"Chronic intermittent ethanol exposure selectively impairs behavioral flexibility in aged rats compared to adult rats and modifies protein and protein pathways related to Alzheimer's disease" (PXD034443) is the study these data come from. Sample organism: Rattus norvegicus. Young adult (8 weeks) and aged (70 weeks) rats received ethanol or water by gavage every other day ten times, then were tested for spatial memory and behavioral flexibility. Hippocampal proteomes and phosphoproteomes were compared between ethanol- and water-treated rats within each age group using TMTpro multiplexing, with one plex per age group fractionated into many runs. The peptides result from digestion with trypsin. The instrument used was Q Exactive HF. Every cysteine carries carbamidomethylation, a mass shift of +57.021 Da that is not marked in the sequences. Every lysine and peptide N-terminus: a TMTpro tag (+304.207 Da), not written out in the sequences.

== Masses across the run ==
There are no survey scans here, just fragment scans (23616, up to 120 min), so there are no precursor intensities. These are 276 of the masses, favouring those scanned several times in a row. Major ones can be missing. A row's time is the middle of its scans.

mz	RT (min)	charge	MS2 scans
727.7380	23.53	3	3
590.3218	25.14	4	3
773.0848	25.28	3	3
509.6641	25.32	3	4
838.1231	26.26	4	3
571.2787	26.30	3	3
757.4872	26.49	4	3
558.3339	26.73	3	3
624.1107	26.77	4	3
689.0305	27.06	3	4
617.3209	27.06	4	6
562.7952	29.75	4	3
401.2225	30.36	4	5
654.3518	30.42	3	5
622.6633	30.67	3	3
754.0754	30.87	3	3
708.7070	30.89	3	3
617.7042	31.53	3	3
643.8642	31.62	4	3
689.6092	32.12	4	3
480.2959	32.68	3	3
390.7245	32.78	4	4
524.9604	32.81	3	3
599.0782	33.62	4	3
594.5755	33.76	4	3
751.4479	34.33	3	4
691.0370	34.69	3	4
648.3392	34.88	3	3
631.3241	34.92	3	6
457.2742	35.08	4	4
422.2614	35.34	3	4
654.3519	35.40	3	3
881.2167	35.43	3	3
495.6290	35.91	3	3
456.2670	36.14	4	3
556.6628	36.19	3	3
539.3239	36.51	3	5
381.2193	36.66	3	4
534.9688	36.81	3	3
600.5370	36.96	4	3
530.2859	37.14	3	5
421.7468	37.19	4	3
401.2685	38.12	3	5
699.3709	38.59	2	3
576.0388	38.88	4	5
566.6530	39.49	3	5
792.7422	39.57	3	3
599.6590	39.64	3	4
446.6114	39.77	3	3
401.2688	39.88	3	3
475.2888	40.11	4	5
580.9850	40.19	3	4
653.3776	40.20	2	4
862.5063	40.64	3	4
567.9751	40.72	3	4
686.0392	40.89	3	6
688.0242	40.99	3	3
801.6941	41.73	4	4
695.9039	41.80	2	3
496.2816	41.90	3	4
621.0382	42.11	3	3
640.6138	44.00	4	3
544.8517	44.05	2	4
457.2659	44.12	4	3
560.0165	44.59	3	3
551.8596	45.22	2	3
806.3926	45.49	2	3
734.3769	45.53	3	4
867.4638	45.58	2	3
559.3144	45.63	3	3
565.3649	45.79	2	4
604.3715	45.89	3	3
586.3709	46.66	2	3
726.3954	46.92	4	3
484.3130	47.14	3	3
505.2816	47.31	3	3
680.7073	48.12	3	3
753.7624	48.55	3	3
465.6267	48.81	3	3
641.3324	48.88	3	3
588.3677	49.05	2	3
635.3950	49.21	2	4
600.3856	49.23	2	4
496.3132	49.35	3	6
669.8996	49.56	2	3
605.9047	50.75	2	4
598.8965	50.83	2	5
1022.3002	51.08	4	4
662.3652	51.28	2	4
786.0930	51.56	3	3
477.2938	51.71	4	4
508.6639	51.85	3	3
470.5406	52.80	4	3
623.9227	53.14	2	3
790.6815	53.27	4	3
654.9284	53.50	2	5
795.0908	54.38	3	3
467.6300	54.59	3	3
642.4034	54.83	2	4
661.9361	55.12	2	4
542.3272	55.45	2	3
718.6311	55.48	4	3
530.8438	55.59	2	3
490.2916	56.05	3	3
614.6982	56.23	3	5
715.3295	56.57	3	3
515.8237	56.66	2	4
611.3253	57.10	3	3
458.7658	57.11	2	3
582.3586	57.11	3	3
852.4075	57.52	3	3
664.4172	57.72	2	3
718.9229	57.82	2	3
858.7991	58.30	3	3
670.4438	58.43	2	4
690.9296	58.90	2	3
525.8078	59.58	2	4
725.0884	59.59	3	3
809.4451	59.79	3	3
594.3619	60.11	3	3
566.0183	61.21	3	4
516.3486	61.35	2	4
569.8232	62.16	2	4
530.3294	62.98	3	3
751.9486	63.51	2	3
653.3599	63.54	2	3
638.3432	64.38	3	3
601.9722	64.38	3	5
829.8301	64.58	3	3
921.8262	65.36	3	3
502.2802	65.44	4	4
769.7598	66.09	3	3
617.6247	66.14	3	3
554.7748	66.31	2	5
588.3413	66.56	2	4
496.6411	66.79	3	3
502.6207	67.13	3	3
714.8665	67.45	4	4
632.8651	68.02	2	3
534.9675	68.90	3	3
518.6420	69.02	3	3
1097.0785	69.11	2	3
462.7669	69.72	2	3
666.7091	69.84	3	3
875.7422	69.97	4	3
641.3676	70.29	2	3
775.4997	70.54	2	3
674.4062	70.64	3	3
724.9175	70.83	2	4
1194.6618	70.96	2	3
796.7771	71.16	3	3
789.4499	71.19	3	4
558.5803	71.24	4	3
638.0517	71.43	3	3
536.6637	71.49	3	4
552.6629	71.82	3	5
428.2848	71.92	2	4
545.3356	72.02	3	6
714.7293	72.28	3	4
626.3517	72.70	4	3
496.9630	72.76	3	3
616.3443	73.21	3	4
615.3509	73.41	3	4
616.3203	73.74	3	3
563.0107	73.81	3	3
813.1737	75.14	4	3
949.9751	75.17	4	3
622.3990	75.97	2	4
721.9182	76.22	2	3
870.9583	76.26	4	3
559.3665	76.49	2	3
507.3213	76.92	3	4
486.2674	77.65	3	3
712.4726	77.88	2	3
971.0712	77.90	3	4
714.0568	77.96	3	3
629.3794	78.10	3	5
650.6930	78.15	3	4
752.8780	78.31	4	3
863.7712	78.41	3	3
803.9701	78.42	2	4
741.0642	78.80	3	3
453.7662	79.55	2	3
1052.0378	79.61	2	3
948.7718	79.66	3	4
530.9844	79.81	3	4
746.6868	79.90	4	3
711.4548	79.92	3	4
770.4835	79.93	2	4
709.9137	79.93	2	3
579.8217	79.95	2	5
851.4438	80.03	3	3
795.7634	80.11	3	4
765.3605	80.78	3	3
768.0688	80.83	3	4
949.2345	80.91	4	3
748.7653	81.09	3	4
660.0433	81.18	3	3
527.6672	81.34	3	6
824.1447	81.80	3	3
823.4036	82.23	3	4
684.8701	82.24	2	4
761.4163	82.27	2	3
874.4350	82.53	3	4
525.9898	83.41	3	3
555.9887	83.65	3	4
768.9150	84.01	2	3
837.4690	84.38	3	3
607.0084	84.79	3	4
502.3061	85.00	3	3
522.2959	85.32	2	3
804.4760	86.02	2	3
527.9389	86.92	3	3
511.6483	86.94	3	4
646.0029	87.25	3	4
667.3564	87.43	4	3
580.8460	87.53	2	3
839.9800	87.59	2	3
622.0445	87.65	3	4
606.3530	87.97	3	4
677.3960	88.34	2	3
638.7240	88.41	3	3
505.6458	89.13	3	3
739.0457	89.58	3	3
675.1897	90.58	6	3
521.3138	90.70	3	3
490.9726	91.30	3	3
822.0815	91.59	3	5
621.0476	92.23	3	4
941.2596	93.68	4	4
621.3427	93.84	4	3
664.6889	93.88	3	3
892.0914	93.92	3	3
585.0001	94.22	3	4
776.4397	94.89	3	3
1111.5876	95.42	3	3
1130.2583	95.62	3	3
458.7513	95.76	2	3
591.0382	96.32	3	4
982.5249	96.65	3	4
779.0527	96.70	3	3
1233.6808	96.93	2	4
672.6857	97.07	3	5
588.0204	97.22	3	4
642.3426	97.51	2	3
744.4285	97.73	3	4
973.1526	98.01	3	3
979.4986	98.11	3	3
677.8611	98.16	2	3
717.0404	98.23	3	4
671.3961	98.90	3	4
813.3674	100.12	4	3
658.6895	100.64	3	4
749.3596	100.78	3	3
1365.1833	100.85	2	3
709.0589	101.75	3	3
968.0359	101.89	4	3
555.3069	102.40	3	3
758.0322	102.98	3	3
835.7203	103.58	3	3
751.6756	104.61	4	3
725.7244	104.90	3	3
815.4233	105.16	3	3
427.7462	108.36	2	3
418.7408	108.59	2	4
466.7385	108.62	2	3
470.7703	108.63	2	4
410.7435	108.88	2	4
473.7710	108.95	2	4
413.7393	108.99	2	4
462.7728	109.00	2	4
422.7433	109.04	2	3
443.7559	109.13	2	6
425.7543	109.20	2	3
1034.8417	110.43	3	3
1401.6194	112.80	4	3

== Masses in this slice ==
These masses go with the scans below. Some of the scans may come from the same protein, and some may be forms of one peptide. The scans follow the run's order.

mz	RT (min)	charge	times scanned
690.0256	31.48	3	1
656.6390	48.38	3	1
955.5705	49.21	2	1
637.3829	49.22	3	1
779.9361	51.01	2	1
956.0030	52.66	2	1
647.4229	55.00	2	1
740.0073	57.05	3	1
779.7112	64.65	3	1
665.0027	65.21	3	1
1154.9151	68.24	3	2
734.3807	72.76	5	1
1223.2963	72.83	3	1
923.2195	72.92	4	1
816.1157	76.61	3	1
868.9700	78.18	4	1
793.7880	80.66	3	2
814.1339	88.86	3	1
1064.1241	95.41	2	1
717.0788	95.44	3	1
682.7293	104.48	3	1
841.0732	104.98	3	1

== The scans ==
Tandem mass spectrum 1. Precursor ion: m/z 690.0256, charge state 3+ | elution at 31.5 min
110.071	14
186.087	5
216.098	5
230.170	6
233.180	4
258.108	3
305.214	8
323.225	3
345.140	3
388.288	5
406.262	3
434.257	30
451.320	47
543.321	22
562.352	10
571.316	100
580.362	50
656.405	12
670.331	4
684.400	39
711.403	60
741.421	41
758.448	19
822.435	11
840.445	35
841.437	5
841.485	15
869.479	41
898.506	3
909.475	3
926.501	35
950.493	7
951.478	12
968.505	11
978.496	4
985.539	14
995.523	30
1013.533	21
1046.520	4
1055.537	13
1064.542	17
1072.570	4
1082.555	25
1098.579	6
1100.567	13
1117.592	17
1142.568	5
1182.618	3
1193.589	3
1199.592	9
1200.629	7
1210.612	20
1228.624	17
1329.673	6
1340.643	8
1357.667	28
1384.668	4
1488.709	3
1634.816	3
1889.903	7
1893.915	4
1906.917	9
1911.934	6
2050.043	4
Assignment: EHLGQGSSQEMEK, probability 99%
From: Secretogranin-2 (Scg2, P10362)
Peak assignments: immonium H at 110.071 | int. GQ at 186.087 | int. SQ at 216.098 | int. QE at 258.108 | whole tag at 305.214 | int. SQE at 345.140 | a1 at 406.262 | b1 at 434.257 | y1 at 451.320 | a2 at 543.321 | y2-H2O at 562.352 | b2 at 571.316 | y2 at 580.362 | a3 at 656.405 | b10-H2O++ at 670.331 | b3 at 684.400 | y3 at 711.403 | b4 at 741.421 | y4-H2O at 822.435 | y4 at 840.445 | a5 at 841.485 | b5 at 869.479 | a6 at 898.506 | b6-NH3 at 909.475 | b6 at 926.501 | y5-H2O at 950.493 | y5-NH3 at 951.478 | y5 at 968.505 | a7 at 985.539 | b7-H2O at 995.523 | b7 at 1013.533 | y6 at 1055.537 | a8 at 1072.570 | b8-H2O at 1082.555 | b8 at 1100.567 | y7 at 1142.568 | y8 at 1199.592 | a9 at 1200.629 | b9-H2O at 1210.612 | b9 at 1228.624 | a10 at 1329.673 | b10-NH3 at 1340.643 | b10 at 1357.667 | y10 at 1384.668 | b11 at 1488.709 | y12 at 1634.816

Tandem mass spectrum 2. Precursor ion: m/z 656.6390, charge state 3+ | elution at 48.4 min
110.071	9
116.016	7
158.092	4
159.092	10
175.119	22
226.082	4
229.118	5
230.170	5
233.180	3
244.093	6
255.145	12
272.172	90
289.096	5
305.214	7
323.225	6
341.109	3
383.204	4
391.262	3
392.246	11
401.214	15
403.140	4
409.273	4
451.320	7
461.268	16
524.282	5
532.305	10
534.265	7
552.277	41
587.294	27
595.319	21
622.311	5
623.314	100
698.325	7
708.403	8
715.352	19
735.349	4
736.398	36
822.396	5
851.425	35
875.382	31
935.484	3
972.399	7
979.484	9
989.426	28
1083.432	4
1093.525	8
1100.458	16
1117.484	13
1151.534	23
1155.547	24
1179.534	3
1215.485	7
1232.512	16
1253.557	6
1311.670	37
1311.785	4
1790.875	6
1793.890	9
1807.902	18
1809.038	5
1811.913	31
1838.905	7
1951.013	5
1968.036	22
Assignment: SCALDQNCQWEPR, probability 99%
From: Attractin (Atrn, Q99J86)
Peak assignments: y1-NH3 at 158.092 | immonium W at 159.092 | y1 at 175.119 | int. LD at 229.118 | int. DQ at 244.093 | y2-NH3 at 255.145 | y2 at 272.172 | int. CQ at 289.096 | whole tag at 305.214 | y3-H2O at 383.204 | b1 at 392.246 | y3 at 401.214 | int. QNC at 403.140 | a2 at 524.282 | b2-H2O at 534.265 | b2 at 552.277 | y4 at 587.294 | a3 at 595.319 | b3 at 623.314 | y5-NH3 at 698.325 | a4 at 708.403 | y5 at 715.352 | b4 at 736.398 | b5 at 851.425 | y6 at 875.382 | y7-NH3 at 972.399 | b6 at 979.484 | y7 at 989.426 | b7 at 1093.525 | y8-NH3 at 1100.458 | y8 at 1117.484 | y9-NH3 at 1215.485 | y9 at 1232.512 | b8 at 1253.557

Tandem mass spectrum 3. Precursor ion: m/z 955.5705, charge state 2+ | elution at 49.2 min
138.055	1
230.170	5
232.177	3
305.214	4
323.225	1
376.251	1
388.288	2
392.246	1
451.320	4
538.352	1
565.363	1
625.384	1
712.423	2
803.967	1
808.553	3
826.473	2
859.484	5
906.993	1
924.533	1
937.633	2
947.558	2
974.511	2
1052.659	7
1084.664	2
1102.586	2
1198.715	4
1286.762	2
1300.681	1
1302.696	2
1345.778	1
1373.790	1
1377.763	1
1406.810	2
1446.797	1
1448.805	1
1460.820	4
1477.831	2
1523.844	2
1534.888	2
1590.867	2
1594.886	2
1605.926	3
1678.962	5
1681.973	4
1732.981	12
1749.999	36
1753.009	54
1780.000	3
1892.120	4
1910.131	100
Assignment: AKFENFNK, probability 90%
From: Neurofascin (Nfasc, P97685)
Peak assignments: whole tag at 305.214 | b1 at 376.251 | y1 at 451.320 | y2 at 565.363 | b2 at 808.553 | y4 at 826.473 | b4 at 1084.664 | y6 at 1102.586 | b5 at 1198.715 | b6 at 1345.778 | y7 at 1534.888 | precursor at 1910.131

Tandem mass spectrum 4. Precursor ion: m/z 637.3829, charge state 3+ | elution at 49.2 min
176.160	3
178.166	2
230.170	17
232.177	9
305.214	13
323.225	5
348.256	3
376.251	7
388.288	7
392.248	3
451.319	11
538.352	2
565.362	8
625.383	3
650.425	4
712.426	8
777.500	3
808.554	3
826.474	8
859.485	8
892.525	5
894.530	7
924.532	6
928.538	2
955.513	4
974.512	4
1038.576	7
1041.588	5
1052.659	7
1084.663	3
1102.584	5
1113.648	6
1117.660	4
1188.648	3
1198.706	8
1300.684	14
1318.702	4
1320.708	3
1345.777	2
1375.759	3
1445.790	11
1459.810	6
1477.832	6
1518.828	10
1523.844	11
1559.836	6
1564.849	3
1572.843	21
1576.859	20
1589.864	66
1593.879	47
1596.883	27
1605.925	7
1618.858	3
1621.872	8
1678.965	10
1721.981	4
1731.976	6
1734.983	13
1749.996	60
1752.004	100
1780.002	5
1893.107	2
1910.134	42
Same neutral mass as scan 3, at another charge and at about the same time. Recurring here: scan 3's b2, b4, b5, b6, y1, y2, y4 and y6.
Assignment: AKFENFNK, probability 90%
From: Neurofascin (Nfasc, P97685)
Peak assignments: whole tag at 305.214 | a1 at 348.256 | b1 at 376.251 | y1 at 451.319 | y2 at 565.362 | y3 at 712.426 | b2 at 808.554 | y4 at 826.474 | y5 at 955.513 | b4 at 1084.663 | y6 at 1102.584 | b5 at 1198.706 | b6 at 1345.777 | b7 at 1459.810 | precursor at 1910.134

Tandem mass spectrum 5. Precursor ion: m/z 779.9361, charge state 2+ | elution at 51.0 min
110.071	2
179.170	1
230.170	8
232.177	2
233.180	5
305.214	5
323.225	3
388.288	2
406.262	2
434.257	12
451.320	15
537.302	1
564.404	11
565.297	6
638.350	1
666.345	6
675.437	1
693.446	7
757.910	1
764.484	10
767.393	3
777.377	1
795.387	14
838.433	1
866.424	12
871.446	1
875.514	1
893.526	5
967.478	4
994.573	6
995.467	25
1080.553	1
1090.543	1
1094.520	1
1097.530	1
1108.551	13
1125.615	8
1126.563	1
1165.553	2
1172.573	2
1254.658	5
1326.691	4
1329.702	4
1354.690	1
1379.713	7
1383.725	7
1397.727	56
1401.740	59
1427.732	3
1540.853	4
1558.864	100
Assignment: EMTEAELK, probability 99%
From: D-aspartate oxidase (Ddo, D3ZDM7)
Peak assignments: whole tag at 305.214 | a1 at 406.262 | b1 at 434.257 | y1 at 451.320 | a2 at 537.302 | y2 at 564.404 | b2 at 565.297 | a3 at 638.350 | b3 at 666.345 | y3-H2O at 675.437 | y3 at 693.446 | y4 at 764.484 | a4 at 767.393 | b4-H2O at 777.377 | b4 at 795.387 | a5 at 838.433 | b5 at 866.424 | y5-H2O at 875.514 | y5 at 893.526 | a6 at 967.478 | y6 at 994.573 | b6 at 995.467 | a7 at 1080.553 | b7-H2O at 1090.543 | b7 at 1108.551 | y7 at 1125.615 | precursor at 1558.864

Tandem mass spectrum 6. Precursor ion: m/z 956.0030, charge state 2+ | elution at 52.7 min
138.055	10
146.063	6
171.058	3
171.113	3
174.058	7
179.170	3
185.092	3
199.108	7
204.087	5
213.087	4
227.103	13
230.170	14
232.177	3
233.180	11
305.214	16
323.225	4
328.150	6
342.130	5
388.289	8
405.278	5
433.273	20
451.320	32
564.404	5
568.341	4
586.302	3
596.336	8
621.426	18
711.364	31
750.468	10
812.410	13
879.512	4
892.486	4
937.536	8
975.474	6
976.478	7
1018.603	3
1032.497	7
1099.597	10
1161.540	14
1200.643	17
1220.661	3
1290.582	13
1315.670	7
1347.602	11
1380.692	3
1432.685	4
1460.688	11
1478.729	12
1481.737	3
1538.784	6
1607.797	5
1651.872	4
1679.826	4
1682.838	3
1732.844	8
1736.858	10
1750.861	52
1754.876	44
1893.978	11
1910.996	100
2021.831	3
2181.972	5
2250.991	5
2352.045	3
Assignment: QYDTYGEEGLK, probability 99%
From: DnaJ homolog subfamily B member 11 (Dnajb11, Q6TUG0)
Peak assignments: whole tag at 305.214 | a1 at 405.278 | b1 at 433.273 | y1 at 451.320 | y2 at 564.404 | a2 at 568.341 | b2 at 596.336 | y3 at 621.426 | b3 at 711.364 | y4 at 750.468 | b4 at 812.410 | y5 at 879.512 | b5 at 975.474 | b5 isotope at 976.478 | b6 at 1032.497 | y7 at 1099.597 | b7 at 1161.540 | y8 at 1200.643 | b8 at 1290.582 | y9 at 1315.670 | b9 at 1347.602 | a10 at 1432.685 | b10 at 1460.688 | y10 at 1478.729 | precursor at 1910.996

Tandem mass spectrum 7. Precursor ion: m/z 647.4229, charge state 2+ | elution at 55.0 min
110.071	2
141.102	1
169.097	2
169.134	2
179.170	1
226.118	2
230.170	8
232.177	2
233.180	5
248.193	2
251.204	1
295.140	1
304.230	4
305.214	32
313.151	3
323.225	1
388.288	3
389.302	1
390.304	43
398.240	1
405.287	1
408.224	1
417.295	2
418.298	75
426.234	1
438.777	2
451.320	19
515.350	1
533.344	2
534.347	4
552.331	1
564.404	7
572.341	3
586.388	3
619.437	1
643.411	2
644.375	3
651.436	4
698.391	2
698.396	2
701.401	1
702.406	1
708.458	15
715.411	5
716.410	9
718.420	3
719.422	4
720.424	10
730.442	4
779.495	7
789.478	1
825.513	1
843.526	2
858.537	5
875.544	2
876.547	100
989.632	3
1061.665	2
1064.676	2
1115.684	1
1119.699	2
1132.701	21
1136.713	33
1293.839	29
Assignment: IPAGSLK, probability 99%
From: Secretogranin-2 (Scg2, P10362)
Peak assignments: int. PA-CO at 141.102 | int. PA at 169.097 | int. PAG at 226.118 | whole tag at 305.214 | int. PAGS at 313.151 | a1 at 390.304 | b1 at 418.298 | int. PAGSL at 426.234 | y6++ at 438.777 | y1 at 451.320 | b2 at 515.350 | y2 at 564.404 | b3 at 586.388 | b4 at 643.411 | y3 at 651.436 | y4 at 708.458 | b5 at 730.442 | y5 at 779.495 | b6-H2O at 825.513 | b6 at 843.526 | y6-H2O at 858.537 | y6 at 876.547 | precursor at 1293.839

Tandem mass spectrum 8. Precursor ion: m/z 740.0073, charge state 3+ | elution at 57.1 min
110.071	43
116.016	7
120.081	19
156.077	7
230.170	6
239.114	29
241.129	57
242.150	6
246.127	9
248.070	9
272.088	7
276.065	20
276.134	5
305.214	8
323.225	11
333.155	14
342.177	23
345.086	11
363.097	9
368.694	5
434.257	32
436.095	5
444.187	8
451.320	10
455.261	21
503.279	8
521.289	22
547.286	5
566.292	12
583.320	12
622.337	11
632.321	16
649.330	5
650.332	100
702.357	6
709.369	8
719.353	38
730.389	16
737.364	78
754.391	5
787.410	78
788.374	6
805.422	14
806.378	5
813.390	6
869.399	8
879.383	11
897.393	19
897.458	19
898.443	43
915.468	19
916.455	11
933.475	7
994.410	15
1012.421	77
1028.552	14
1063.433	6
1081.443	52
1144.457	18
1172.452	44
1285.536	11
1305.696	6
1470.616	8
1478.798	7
Assignment: unknown

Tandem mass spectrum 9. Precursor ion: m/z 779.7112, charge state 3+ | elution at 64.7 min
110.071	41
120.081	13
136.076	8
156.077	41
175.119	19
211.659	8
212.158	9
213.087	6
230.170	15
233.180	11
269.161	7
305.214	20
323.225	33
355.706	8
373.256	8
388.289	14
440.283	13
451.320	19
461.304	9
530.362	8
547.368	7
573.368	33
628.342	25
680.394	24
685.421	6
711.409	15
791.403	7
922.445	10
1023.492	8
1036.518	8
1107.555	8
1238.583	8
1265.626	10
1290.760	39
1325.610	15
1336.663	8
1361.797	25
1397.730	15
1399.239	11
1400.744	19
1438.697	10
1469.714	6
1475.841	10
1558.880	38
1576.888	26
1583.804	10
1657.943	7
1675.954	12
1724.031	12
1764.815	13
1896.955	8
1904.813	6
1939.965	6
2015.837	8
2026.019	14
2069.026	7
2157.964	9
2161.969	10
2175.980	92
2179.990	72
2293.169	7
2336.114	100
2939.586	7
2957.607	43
Assignment: none found

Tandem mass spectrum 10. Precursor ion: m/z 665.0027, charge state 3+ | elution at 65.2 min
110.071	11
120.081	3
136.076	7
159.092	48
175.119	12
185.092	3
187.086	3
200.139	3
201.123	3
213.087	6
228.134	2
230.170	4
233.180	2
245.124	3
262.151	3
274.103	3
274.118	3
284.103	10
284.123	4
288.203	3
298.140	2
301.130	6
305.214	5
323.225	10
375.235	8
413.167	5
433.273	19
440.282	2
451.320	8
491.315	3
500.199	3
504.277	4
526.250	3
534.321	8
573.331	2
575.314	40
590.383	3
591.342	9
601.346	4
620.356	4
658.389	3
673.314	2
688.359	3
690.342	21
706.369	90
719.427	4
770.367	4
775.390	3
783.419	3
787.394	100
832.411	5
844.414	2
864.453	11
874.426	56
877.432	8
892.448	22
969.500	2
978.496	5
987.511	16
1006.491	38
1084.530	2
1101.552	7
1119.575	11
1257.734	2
Assignment: QTGDWNLSPDAELSR, probability 99%
From: D-aspartate oxidase (Ddo, D3ZDM7)
Peak assignments: immonium W at 159.092 | y1 at 175.119 | int. SP at 185.092 | int. NL-CO at 200.139 | int. LS at 201.123 | int. PD at 213.087 | int. NL at 228.134 | y2-NH3 at 245.124 | y2 at 262.151 | int. TGD at 274.103 | int. PDA at 284.123 | int. WN at 301.130 | whole tag at 305.214 | y3 at 375.235 | int. PDAE at 413.167 | b1 at 433.273 | y4 at 504.277 | int. PDAEL at 526.250 | b2 at 534.321 | b3-H2O at 573.331 | y5 at 575.314 | b3 at 591.342 | y6-NH3 at 673.314 | b4-H2O at 688.359 | y6 at 690.342 | b4 at 706.369 | y7-NH3 at 770.367 | y7 at 787.394 | a5 at 864.453 | y8 at 874.426 | b5 at 892.448 | y9-H2O at 969.500 | a6 at 978.496 | y9 at 987.511 | b6 at 1006.491 | y10-NH3 at 1084.530 | y10 at 1101.552 | b7 at 1119.575

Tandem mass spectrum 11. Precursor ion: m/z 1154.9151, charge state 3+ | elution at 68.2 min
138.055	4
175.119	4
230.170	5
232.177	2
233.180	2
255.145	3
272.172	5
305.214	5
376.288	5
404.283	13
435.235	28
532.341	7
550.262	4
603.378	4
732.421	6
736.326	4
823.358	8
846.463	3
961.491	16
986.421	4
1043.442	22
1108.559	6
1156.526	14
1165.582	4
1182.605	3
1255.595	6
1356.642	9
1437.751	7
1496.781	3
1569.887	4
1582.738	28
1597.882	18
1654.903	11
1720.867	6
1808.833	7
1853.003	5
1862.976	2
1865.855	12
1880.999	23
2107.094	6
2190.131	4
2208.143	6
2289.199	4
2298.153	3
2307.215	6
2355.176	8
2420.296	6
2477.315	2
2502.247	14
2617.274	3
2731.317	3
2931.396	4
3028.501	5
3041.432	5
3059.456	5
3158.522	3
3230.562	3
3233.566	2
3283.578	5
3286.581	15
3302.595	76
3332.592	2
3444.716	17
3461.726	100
Assignment: VQAENDFGKGPEPETVIGYSGEDYPR, probability 99%
From: a variant or close relative of Neurofascin (Nfasc, P97685)
Peak assignments: y1 at 175.119 | y2-NH3 at 255.145 | y2 at 272.172 | whole tag at 305.214 | a1 at 376.288 | b1 at 404.283 | y3 at 435.235 | b2 at 532.341 | y4 at 550.262 | b3 at 603.378 | b4 at 732.421 | y6 at 736.326 | y7 at 823.358 | b5 at 846.463 | b6 at 961.491 | y8 at 986.421 | y9 at 1043.442 | b7 at 1108.559 | y10 at 1156.526 | b8 at 1165.582 | y11 at 1255.595 | y12 at 1356.642 | a9 at 1569.887 | y14 at 1582.738 | b9 at 1597.882 | b10 at 1654.903 | y16 at 1808.833 | a12 at 1853.003 | b12-H2O at 1862.976 | y17 at 1865.855 | b12 at 1880.999 | b14 at 2107.094 | b15-H2O at 2190.131 | b15 at 2208.143 | b16-H2O at 2289.199 | y18 at 2298.153 | b16 at 2307.215 | y19 at 2355.176 | b17 at 2420.296 | b18 at 2477.315 | y20 at 2502.247 | y21 at 2617.274 | y22 at 2731.317 | y24 at 2931.396 | b23 at 3028.501 | y25-H2O at 3041.432 | y25 at 3059.456

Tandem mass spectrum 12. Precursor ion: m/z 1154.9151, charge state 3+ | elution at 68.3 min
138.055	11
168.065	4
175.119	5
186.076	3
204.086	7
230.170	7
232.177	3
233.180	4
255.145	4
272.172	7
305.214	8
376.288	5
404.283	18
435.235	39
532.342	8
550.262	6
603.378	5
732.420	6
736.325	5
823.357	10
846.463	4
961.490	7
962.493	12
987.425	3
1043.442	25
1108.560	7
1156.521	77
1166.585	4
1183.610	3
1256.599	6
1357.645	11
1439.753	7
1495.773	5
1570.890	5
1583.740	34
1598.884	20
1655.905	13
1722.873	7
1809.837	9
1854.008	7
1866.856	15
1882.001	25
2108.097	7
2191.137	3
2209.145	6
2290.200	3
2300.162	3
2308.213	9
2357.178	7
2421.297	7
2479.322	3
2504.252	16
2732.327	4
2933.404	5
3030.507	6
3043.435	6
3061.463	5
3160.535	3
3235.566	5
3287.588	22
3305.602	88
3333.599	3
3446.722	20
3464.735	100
The same precursor as scan 11 and at about the same time. Recurring here: scan 11's y1, y2, y3, y4, y6, y7, y9 and y10.
Assignment: VQAENDFGKGPEPETVIGYSGEDYPR, probability 99%
From: a variant or close relative of Neurofascin (Nfasc, P97685)
Peak assignments: y1 at 175.119 | y2-NH3 at 255.145 | y2 at 272.172 | whole tag at 305.214 | a1 at 376.288 | b1 at 404.283 | y3 at 435.235 | b2 at 532.342 | y4 at 550.262 | b3 at 603.378 | b4 at 732.420 | y6 at 736.325 | y7 at 823.357 | b5 at 846.463 | b6 at 961.490 | y9 at 1043.442 | b7 at 1108.560 | y10 at 1156.521 | y22-NH3++ at 1357.645 | b16-NH3 at 2290.200

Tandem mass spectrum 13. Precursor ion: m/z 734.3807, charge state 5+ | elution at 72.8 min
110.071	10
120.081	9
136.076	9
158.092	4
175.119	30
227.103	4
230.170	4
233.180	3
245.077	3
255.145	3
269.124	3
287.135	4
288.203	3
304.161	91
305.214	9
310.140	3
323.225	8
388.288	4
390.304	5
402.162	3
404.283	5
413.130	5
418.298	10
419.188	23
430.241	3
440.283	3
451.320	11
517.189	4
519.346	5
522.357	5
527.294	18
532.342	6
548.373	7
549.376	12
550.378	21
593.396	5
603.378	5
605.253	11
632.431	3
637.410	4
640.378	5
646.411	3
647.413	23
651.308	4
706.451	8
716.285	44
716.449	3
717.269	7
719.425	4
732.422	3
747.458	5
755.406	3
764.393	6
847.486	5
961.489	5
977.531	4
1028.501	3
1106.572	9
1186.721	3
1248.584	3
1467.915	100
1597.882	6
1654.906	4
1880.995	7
Assignment: VQAENDFGKGPEPETVIGYSGEDLPSAPR, probability 99%
From: Neurofascin (Nfasc, P97685)
Peak assignments: immonium F at 120.081 | immonium Y at 136.076 | y1-NH3 at 158.092 | y1 at 175.119 | y2-NH3 at 255.145 | whole tag at 305.214 | b1 at 404.283 | y4 at 430.241 | y5 at 527.294 | b2 at 532.342 | b3 at 603.378 | y6 at 640.378 | b4 at 732.422 | y7 at 755.406 | b6 at 961.489 | y10 at 1028.501 | y12 at 1248.584 | b9 at 1597.882 | b10 at 1654.906 | b12 at 1880.995

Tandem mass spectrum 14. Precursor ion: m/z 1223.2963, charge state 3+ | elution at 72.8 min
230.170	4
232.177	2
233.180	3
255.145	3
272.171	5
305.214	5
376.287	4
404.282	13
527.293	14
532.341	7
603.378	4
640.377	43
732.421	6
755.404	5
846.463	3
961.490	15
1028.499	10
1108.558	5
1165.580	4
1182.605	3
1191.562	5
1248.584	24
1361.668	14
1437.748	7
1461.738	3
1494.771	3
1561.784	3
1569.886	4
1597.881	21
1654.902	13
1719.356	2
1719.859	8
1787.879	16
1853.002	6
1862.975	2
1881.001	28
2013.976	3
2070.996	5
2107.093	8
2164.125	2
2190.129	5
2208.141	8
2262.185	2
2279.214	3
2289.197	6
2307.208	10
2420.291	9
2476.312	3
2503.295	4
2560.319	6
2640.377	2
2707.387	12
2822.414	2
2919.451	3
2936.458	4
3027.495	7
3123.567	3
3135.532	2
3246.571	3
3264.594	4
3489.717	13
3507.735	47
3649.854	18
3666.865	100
The same neutral mass as scan 13, in a different charge state and at about the same time. The peaks in common include scan 13's b9, b10, b12, y5, y6, y7, y10 and y12.
Assignment: VQAENDFGKGPEPETVIGYSGEDLPSAPR, probability 99%
From: Neurofascin (Nfasc, P97685)
Peak assignments: y2-NH3 at 255.145 | y2 at 272.171 | whole tag at 305.214 | a1 at 376.287 | b1 at 404.282 | y5 at 527.293 | b2 at 532.341 | b3 at 603.378 | y6 at 640.377 | b4 at 732.421 | y7 at 755.404 | b5 at 846.463 | b6 at 961.490 | y10 at 1028.499 | b7 at 1108.558 | b8 at 1165.580 | y11 at 1191.562 | y12 at 1248.584 | y13 at 1361.668 | y15 at 1561.784 | a9 at 1569.886 | b9 at 1597.881 | b10 at 1654.902 | y17 at 1787.879 | a12 at 1853.002 | b12-H2O at 1862.975 | b12 at 1881.001 | y19 at 2013.976 | y20 at 2070.996 | b14 at 2107.093 | b15-H2O at 2190.129 | b15 at 2208.141 | a16 at 2279.214 | b16-H2O at 2289.197 | b16 at 2307.208 | b17 at 2420.291 | y21 at 2503.295 | y22 at 2560.319 | b19 at 2640.377 | y23 at 2707.387 | y24 at 2822.414 | y25-NH3 at 2919.451 | y25 at 2936.458 | b24-H2O at 3123.567 | y28-H2O at 3246.571 | y28 at 3264.594

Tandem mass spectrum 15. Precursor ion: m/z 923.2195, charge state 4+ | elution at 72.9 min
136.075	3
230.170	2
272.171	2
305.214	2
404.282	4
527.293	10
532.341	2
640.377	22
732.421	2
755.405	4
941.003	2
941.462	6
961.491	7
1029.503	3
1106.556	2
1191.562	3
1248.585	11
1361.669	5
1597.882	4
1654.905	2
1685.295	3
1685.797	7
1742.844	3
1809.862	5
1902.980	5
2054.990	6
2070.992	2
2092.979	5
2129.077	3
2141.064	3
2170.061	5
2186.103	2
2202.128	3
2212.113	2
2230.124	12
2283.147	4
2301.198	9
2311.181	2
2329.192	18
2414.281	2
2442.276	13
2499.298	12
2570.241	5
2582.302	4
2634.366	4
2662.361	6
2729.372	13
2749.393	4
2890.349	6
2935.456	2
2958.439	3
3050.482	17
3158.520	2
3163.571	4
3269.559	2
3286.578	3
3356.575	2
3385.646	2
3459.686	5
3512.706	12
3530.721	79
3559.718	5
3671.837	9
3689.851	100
Compared with scan 13, the neutral mass is about 21.98 Da heavier. Recurring here: scan 13's b4, b6, b9, b10, y5, y6, y7 and y12.
Assignment: VQAENDFGKGPEPETVIGYSGEDLPSAPR and a sodium ion in place of a proton (+21.982 Da), position not fixed by the fragments, probability 90%
From: Neurofascin (Nfasc, P97685)
Peak assignments: immonium Y at 136.075 | y2 at 272.171 | whole tag at 305.214 | b1 at 404.282 | y5 at 527.293 | b2 at 532.341 | y6 at 640.377 | b4 at 732.421 | y7 at 755.405 | b12++ at 941.003 | y9 at 941.462 | b6 at 961.491 | b15-H2O++ at 1106.556 | y11 at 1191.562 | y12 at 1248.585 | y13 at 1361.669 | b9 at 1597.882 | b10 at 1654.905 | y17 at 1809.862 | y20 at 2092.979 | b14 at 2129.077 | a15 at 2202.128 | b15-H2O at 2212.113 | b15 at 2230.124 | a16 at 2301.198 | b16-H2O at 2311.181 | b16 at 2329.192 | a17 at 2414.281 | b17 at 2442.276 | b18 at 2499.298 | y22 at 2582.302 | a19 at 2634.366 | b19 at 2662.361 | y23 at 2729.372 | b20 at 2749.393 | b22 at 2935.456 | y25 at 2958.439 | b23 at 3050.482 | y27 at 3158.520 | b24 at 3163.571 | y28-NH3 at 3269.559 | y28 at 3286.578 | precursor at 3689.851

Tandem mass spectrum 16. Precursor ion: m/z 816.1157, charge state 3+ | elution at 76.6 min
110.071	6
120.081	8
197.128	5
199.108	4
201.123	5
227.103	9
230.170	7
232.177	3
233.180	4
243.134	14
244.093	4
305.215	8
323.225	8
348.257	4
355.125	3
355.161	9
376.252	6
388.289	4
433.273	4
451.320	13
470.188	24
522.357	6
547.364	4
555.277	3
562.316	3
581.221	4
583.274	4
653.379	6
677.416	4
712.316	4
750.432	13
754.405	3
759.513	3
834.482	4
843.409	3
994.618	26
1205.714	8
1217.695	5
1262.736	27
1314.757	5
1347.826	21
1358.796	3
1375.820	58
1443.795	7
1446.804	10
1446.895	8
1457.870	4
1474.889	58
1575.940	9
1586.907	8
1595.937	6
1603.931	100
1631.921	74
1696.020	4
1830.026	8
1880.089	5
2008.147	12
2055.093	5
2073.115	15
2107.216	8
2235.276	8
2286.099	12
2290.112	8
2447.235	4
Assignment: AGEKPNGLVEPEQDLEL, probability 99%
From: Secretogranin-2 (Scg2, P10362)
Peak assignments: int. EP-CO at 199.108 | int. EP at 227.103 | y2-H2O at 243.134 | int. QD at 244.093 | whole tag at 305.215 | a1 at 348.257 | int. PEQ at 355.161 | b1 at 376.252 | b2 at 433.273 | int. PEQD at 470.188 | b3 at 562.316 | int. PEQDL at 583.274 | int. PEQDLE at 712.316 | y7 at 843.409 | b4 at 994.618 | b6 at 1205.714 | b7 at 1262.736 | a8 at 1347.826 | b8-NH3 at 1358.796 | b8 at 1375.820 | a9 at 1446.895 | b9-NH3 at 1457.870 | b9 at 1474.889 | a10 at 1575.940 | b10-NH3 at 1586.907 | b10 at 1603.931 | b12 at 1830.026 | b14-H2O at 2055.093 | b14 at 2073.115

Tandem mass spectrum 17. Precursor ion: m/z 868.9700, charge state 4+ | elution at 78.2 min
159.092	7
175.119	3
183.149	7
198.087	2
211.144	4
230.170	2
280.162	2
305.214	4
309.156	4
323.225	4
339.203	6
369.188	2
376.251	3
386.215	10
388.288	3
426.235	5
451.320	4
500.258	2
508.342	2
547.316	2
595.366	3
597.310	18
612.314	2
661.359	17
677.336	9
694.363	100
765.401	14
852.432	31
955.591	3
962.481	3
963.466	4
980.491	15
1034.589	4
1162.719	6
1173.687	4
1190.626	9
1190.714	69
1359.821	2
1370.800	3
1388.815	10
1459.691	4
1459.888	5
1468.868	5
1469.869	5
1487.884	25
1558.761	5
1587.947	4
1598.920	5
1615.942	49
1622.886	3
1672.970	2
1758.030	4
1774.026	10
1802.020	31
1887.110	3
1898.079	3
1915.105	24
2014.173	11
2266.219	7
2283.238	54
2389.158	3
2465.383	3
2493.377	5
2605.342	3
Assignment: ANGNPKPTVQWLVN[Ammonia-loss]GDPLQSAPPNPNR, probability 70%; something unlisted, probability 30%
From: Neurofascin (Nfasc, P97685), if the peptide is right
Peak assignments: immonium W at 159.092 | y1 at 175.119 | int. PL-CO at 183.149 | int. PL at 211.144 | whole tag at 305.214 | int. PPN at 309.156 | int. PLQ at 339.203 | y3-NH3 at 369.188 | b1 at 376.251 | y3 at 386.215 | int. PTVQ at 426.235 | y4 at 500.258 | b3 at 547.316 | y5 at 597.310 | int. PTVQW at 612.314 | b4 at 661.359 | y6-NH3 at 677.336 | y6 at 694.363 | y7 at 765.401 | y8 at 852.432 | int. PKPTVQ at 955.591 | y9-H2O at 962.481 | y9-NH3 at 963.466 | y9 at 980.491 | a6 at 1162.719 | b6-NH3 at 1173.687 | y11 at 1190.626 | b6 at 1190.714 | b8-H2O at 1370.800 | b8 at 1388.815 | y14 at 1459.691 | a9 at 1459.888 | b9-H2O at 1469.869 | b9 at 1487.884 | y15 at 1558.761 | a10 at 1587.947 | b10-NH3 at 1598.920 | b10 at 1615.942 | a11 at 1774.026 | b11 at 1802.020 | a12 at 1887.110 | b12-NH3 at 1898.079 | b12 at 1915.105 | b13 at 2014.173 | b16-NH3 at 2266.219 | b16 at 2283.238 | a18 at 2465.383 | b18 at 2493.377

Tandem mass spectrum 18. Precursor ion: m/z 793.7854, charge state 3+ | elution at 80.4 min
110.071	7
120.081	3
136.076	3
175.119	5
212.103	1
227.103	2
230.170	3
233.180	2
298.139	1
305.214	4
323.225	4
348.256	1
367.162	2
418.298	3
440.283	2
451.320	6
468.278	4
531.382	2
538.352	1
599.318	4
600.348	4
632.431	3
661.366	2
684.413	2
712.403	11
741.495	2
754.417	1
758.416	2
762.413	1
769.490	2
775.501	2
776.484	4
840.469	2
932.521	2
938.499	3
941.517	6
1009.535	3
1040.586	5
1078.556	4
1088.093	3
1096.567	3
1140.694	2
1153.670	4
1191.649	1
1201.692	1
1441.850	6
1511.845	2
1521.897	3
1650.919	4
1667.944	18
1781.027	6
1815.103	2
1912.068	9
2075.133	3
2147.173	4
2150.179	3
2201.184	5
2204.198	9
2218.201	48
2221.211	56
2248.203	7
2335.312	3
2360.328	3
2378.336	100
Assignment: YMLPEASILVTTRPSAIGR, probability 90%
From: NLR family member X1 (Nlrx1, Q5FVQ8)
Peak assignments: immonium Y at 136.076 | y1 at 175.119 | int. PEA at 298.139 | whole tag at 305.214 | a1 at 440.283 | b1 at 468.278 | b2 at 599.318 | y6 at 600.348 | a3 at 684.413 | b3 at 712.403 | y8-NH3 at 840.469 | b5 at 938.499 | y9-NH3 at 941.517 | b6 at 1009.535 | y10-NH3 at 1040.586 | b7-H2O at 1078.556 | b7 at 1096.567 | y11-NH3 at 1153.670 | b8-H2O at 1191.649 | y14 at 1441.850 | y16-NH3 at 1650.919 | y16 at 1667.944 | y17 at 1781.027 | y18 at 1912.068

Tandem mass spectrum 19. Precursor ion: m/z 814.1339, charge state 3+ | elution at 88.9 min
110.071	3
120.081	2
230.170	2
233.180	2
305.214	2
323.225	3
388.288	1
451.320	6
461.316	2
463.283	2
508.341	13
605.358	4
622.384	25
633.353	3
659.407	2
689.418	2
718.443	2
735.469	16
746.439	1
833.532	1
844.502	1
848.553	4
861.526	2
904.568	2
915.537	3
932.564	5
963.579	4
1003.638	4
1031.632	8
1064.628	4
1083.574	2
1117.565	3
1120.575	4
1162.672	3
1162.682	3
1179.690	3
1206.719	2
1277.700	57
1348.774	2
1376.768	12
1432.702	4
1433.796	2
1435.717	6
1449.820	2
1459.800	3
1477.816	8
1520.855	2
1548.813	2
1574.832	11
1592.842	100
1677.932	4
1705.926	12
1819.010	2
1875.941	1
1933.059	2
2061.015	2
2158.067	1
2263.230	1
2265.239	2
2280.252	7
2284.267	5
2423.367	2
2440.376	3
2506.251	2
Assignment: RPFGVAVMDVTDIINGK, probability 99%
From: Dedicator of cyto-kinesis 1 (Dock1, A0ABK0LYE1)
Peak assignments: immonium F at 120.081 | whole tag at 305.214 | y1 at 451.320 | b1 at 461.316 | y2 at 508.341 | y3-NH3 at 605.358 | y3 at 622.384 | y4-NH3 at 718.443 | y4 at 735.469 | a5 at 833.532 | b5-NH3 at 844.502 | y5 at 848.553 | b5 at 861.526 | a6 at 904.568 | b6-NH3 at 915.537 | b6 at 932.564 | y6 at 963.579 | a7 at 1003.638 | b7 at 1031.632 | y7 at 1064.628 | b8 at 1162.672 | b9 at 1277.700 | a10 at 1348.774 | b10 at 1376.768 | a11 at 1449.820 | b11-H2O at 1459.800 | b11 at 1477.816 | b12-H2O at 1574.832 | b12 at 1592.842 | a13 at 1677.932 | b13 at 1705.926 | b14 at 1819.010 | b15 at 1933.059 | precursor at 2440.376

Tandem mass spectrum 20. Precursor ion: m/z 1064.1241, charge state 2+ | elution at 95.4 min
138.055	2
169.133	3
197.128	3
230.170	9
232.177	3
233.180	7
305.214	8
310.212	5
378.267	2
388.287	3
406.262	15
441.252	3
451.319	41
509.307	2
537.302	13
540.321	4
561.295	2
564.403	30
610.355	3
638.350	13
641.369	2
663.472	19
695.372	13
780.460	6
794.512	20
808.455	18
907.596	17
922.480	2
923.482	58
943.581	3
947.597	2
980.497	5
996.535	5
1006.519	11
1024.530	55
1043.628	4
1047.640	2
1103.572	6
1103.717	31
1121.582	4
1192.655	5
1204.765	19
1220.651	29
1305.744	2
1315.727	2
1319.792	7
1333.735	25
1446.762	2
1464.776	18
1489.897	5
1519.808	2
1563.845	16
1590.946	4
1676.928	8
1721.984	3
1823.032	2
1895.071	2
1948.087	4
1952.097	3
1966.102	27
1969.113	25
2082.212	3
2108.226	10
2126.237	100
Assignment: TMTGLDTPVLMVIK, probability 99%
From: Oxidation resistance protein 1 (Oxr1, Q4V8B0)
Peak assignments: int. PV-CO at 169.133 | int. PV at 197.128 | whole tag at 305.214 | int. PVL at 310.212 | a1 at 378.267 | b1 at 406.262 | int. PVLM at 441.252 | y1 at 451.319 | a2 at 509.307 | b2 at 537.302 | int. PVLMV at 540.321 | y2 at 564.403 | a3 at 610.355 | b3 at 638.350 | y3 at 663.472 | b4 at 695.372 | a5 at 780.460 | y4 at 794.512 | b5 at 808.455 | y5 at 907.596 | b6 at 923.482 | a7 at 996.535 | b7-H2O at 1006.519 | b7 at 1024.530 | b8-H2O at 1103.572 | y7 at 1103.717 | b8 at 1121.582 | a9 at 1192.655 | y8 at 1204.765 | b9 at 1220.651 | a10 at 1305.744 | b10-H2O at 1315.727 | y9 at 1319.792 | b10 at 1333.735 | b11-H2O at 1446.762 | b11 at 1464.776 | y11 at 1489.897 | b12 at 1563.845 | y12 at 1590.946 | b13 at 1676.928 | y13 at 1721.984

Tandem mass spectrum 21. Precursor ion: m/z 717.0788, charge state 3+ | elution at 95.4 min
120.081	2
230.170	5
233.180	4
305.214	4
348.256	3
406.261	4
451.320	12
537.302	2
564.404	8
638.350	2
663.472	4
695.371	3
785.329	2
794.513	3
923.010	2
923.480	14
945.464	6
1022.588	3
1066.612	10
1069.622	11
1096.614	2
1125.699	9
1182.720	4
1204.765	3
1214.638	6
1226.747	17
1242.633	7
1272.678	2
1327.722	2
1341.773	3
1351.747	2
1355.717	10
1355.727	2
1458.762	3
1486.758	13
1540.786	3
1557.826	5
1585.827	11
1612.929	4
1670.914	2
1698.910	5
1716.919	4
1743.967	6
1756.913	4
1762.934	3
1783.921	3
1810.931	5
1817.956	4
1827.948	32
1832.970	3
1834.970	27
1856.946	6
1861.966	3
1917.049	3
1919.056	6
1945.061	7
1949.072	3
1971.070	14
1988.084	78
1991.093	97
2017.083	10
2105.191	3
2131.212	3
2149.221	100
Relative to scan 20, this peptide measures about 21.98 Da heavier. Shared peaks include that scan's b2, b3, b4, y1, y2, y3, y4 and y8. Moved by the same mass: that scan's b6 to 945.464, b9 to 1242.633, b10 to 1355.717, b11 to 1486.758, b12 to 1585.827.
Assignment: TMTGLDTPVLMVIK and a sodium ion in place of a proton (+21.982 Da), position not fixed by the fragments, probability 90%
From: Oxidation resistance protein 1 (Oxr1, Q4V8B0)
Peak assignments: whole tag at 305.214 | b1 at 406.261 | y1 at 451.320 | b2 at 537.302 | y2 at 564.404 | b3 at 638.350 | y3 at 663.472 | b4 at 695.371 | y4 at 794.513 | b6 at 945.464 | y8 at 1204.765 | a9 at 1214.638 | b9 at 1242.633 | a10 at 1327.722 | y9 at 1341.773 | b10 at 1355.717 | a11 at 1458.762 | b11 at 1486.758 | a12 at 1557.826 | b12 at 1585.827 | y12 at 1612.929 | a13 at 1670.914 | b13 at 1698.910 | y13 at 1743.967 | precursor at 2149.221

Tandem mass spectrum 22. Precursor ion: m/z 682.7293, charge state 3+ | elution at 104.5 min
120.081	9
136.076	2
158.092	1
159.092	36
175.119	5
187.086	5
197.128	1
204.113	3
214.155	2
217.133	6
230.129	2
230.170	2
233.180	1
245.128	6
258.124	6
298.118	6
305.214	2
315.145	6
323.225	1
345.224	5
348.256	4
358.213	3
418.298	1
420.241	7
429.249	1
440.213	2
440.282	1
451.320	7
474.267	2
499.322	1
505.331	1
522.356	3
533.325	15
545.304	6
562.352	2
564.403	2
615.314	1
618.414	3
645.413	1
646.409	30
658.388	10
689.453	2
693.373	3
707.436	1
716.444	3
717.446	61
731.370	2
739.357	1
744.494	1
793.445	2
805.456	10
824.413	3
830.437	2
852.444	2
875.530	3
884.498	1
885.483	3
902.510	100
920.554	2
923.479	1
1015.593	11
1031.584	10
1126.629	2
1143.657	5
Assignment: DLIAWQIPFLAEGIR, probability 99%
From: Dedicator of cyto-kinesis 1 (Dock1, A0ABK0LYE1)
Peak assignments: immonium F at 120.081 | y1-NH3 at 158.092 | immonium W at 159.092 | y1 at 175.119 | int. PF-CO at 217.133 | int. AW-CO at 230.129 | int. PF at 245.128 | int. AW at 258.124 | whole tag at 305.214 | int. WQ at 315.145 | y3 at 345.224 | int. IPF at 358.213 | b1 at 420.241 | int. PFLA at 429.249 | y4 at 474.267 | a2 at 505.331 | b2 at 533.325 | y5 at 545.304 | int. PFLAEG at 615.314 | a3 at 618.414 | b3 at 646.409 | y6 at 658.388 | a4 at 689.453 | b4 at 717.446 | y7 at 805.456 | y8-H2O at 884.498 | y8-NH3 at 885.483 | y8 at 902.510 | y9 at 1015.593 | b6 at 1031.584 | y10-NH3 at 1126.629 | y10 at 1143.657

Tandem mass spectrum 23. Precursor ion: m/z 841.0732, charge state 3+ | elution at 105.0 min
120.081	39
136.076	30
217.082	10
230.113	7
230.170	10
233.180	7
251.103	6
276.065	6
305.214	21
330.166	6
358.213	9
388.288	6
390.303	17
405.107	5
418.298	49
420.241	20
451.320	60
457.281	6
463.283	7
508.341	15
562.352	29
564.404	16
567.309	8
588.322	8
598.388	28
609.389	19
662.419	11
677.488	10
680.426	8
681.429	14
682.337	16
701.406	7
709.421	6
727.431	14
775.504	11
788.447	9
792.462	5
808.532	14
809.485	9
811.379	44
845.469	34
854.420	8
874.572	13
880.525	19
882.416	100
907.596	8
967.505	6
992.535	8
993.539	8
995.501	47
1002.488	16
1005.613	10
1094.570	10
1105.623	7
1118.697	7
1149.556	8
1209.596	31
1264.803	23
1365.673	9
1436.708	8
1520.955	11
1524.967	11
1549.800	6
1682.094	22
Assignment: N[Deamidated]FDEALVDYFCDEFK, probability 99%
From: Heat shock 70 kDa protein 4L (Hspa4l, F7F2F3)
Peak assignments: immonium F at 120.081 | immonium Y at 136.076 | int. CD at 276.065 | whole tag at 305.214 | int. CDE at 405.107 | b1 at 420.241 | y1 at 451.320 | b2 at 567.309 | y2 at 598.388 | b3 at 682.337 | y3-H2O at 709.421 | y3 at 727.431 | b4 at 811.379 | a5 at 854.420 | b5 at 882.416 | a6 at 967.505 | b6 at 995.501 | y5 at 1002.488 | b7 at 1094.570 | y6 at 1149.556 | b8 at 1209.596

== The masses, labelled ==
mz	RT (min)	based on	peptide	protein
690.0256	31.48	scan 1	EHLGQGSSQEMEK	Scg2
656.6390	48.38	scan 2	SCALDQNCQWEPR	Atrn
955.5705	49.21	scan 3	AKFENFNK	Nfasc
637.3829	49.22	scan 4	AKFENFNK	Nfasc
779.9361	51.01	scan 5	EMTEAELK	Ddo
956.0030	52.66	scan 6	QYDTYGEEGLK	Dnajb11
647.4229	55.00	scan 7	IPAGSLK	Scg2
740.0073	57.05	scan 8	unassigned	-
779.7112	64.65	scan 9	unassigned	-
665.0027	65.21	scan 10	QTGDWNLSPDAELSR	Ddo
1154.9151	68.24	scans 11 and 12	VQAENDFGKGPEPETVIGYSGEDYPR	a variant or close relative of Nfasc
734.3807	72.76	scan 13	VQAENDFGKGPEPETVIGYSGEDLPSAPR	Nfasc
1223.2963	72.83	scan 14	VQAENDFGKGPEPETVIGYSGEDLPSAPR	Nfasc
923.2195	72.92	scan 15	VQAENDFGKGPEPETVIGYSGEDLPSAPR + a sodium ion in place of a proton (+21.982 Da) (site open)	Nfasc
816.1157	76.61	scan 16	AGEKPNGLVEPEQDLEL	Scg2
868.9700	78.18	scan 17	ANGNPKPTVQWLVN[Ammonia-loss]GDPLQSAPPNPNR (uncertain)	Nfasc, if the peptide is right
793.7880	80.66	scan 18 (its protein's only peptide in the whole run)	YMLPEASILVTTRPSAIGR	Nlrx1 (rests on one peptide)
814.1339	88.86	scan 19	RPFGVAVMDVTDIINGK	Dock1
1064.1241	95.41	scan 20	TMTGLDTPVLMVIK	Oxr1
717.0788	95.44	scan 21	TMTGLDTPVLMVIK, carrying a sodium ion in place of a proton (+21.982 Da) at an undetermined site	Oxr1
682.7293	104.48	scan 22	DLIAWQIPFLAEGIR	Dock1
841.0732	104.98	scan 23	N[Deamidated]FDEALVDYFCDEFK	Hspa4l

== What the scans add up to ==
- Scans 1, 7 and 16: 3 peptides of Secretogranin-2 (Scg2, P10362). These scans cover residues 373-389, 551-563 and 571-577 of its 619 residues.
- Scans 3, 4, 11, 12, 13, 14 and 15: 3 peptides of Neurofascin (Nfasc, P97685) or of its close relatives. Scan 17 may belong here too.
- Scans 5 and 10: 2 peptides of D-aspartate oxidase (Ddo, D3ZDM7). These scans cover residues 118-125 and 238-252 of its 341 residues.
- Scans 19 and 22: 2 peptides of Dedicator of cyto-kinesis 1 (Dock1, A0ABK0LYE1). These scans cover residues 323-339 and 1587-1601 of its 1885 residues.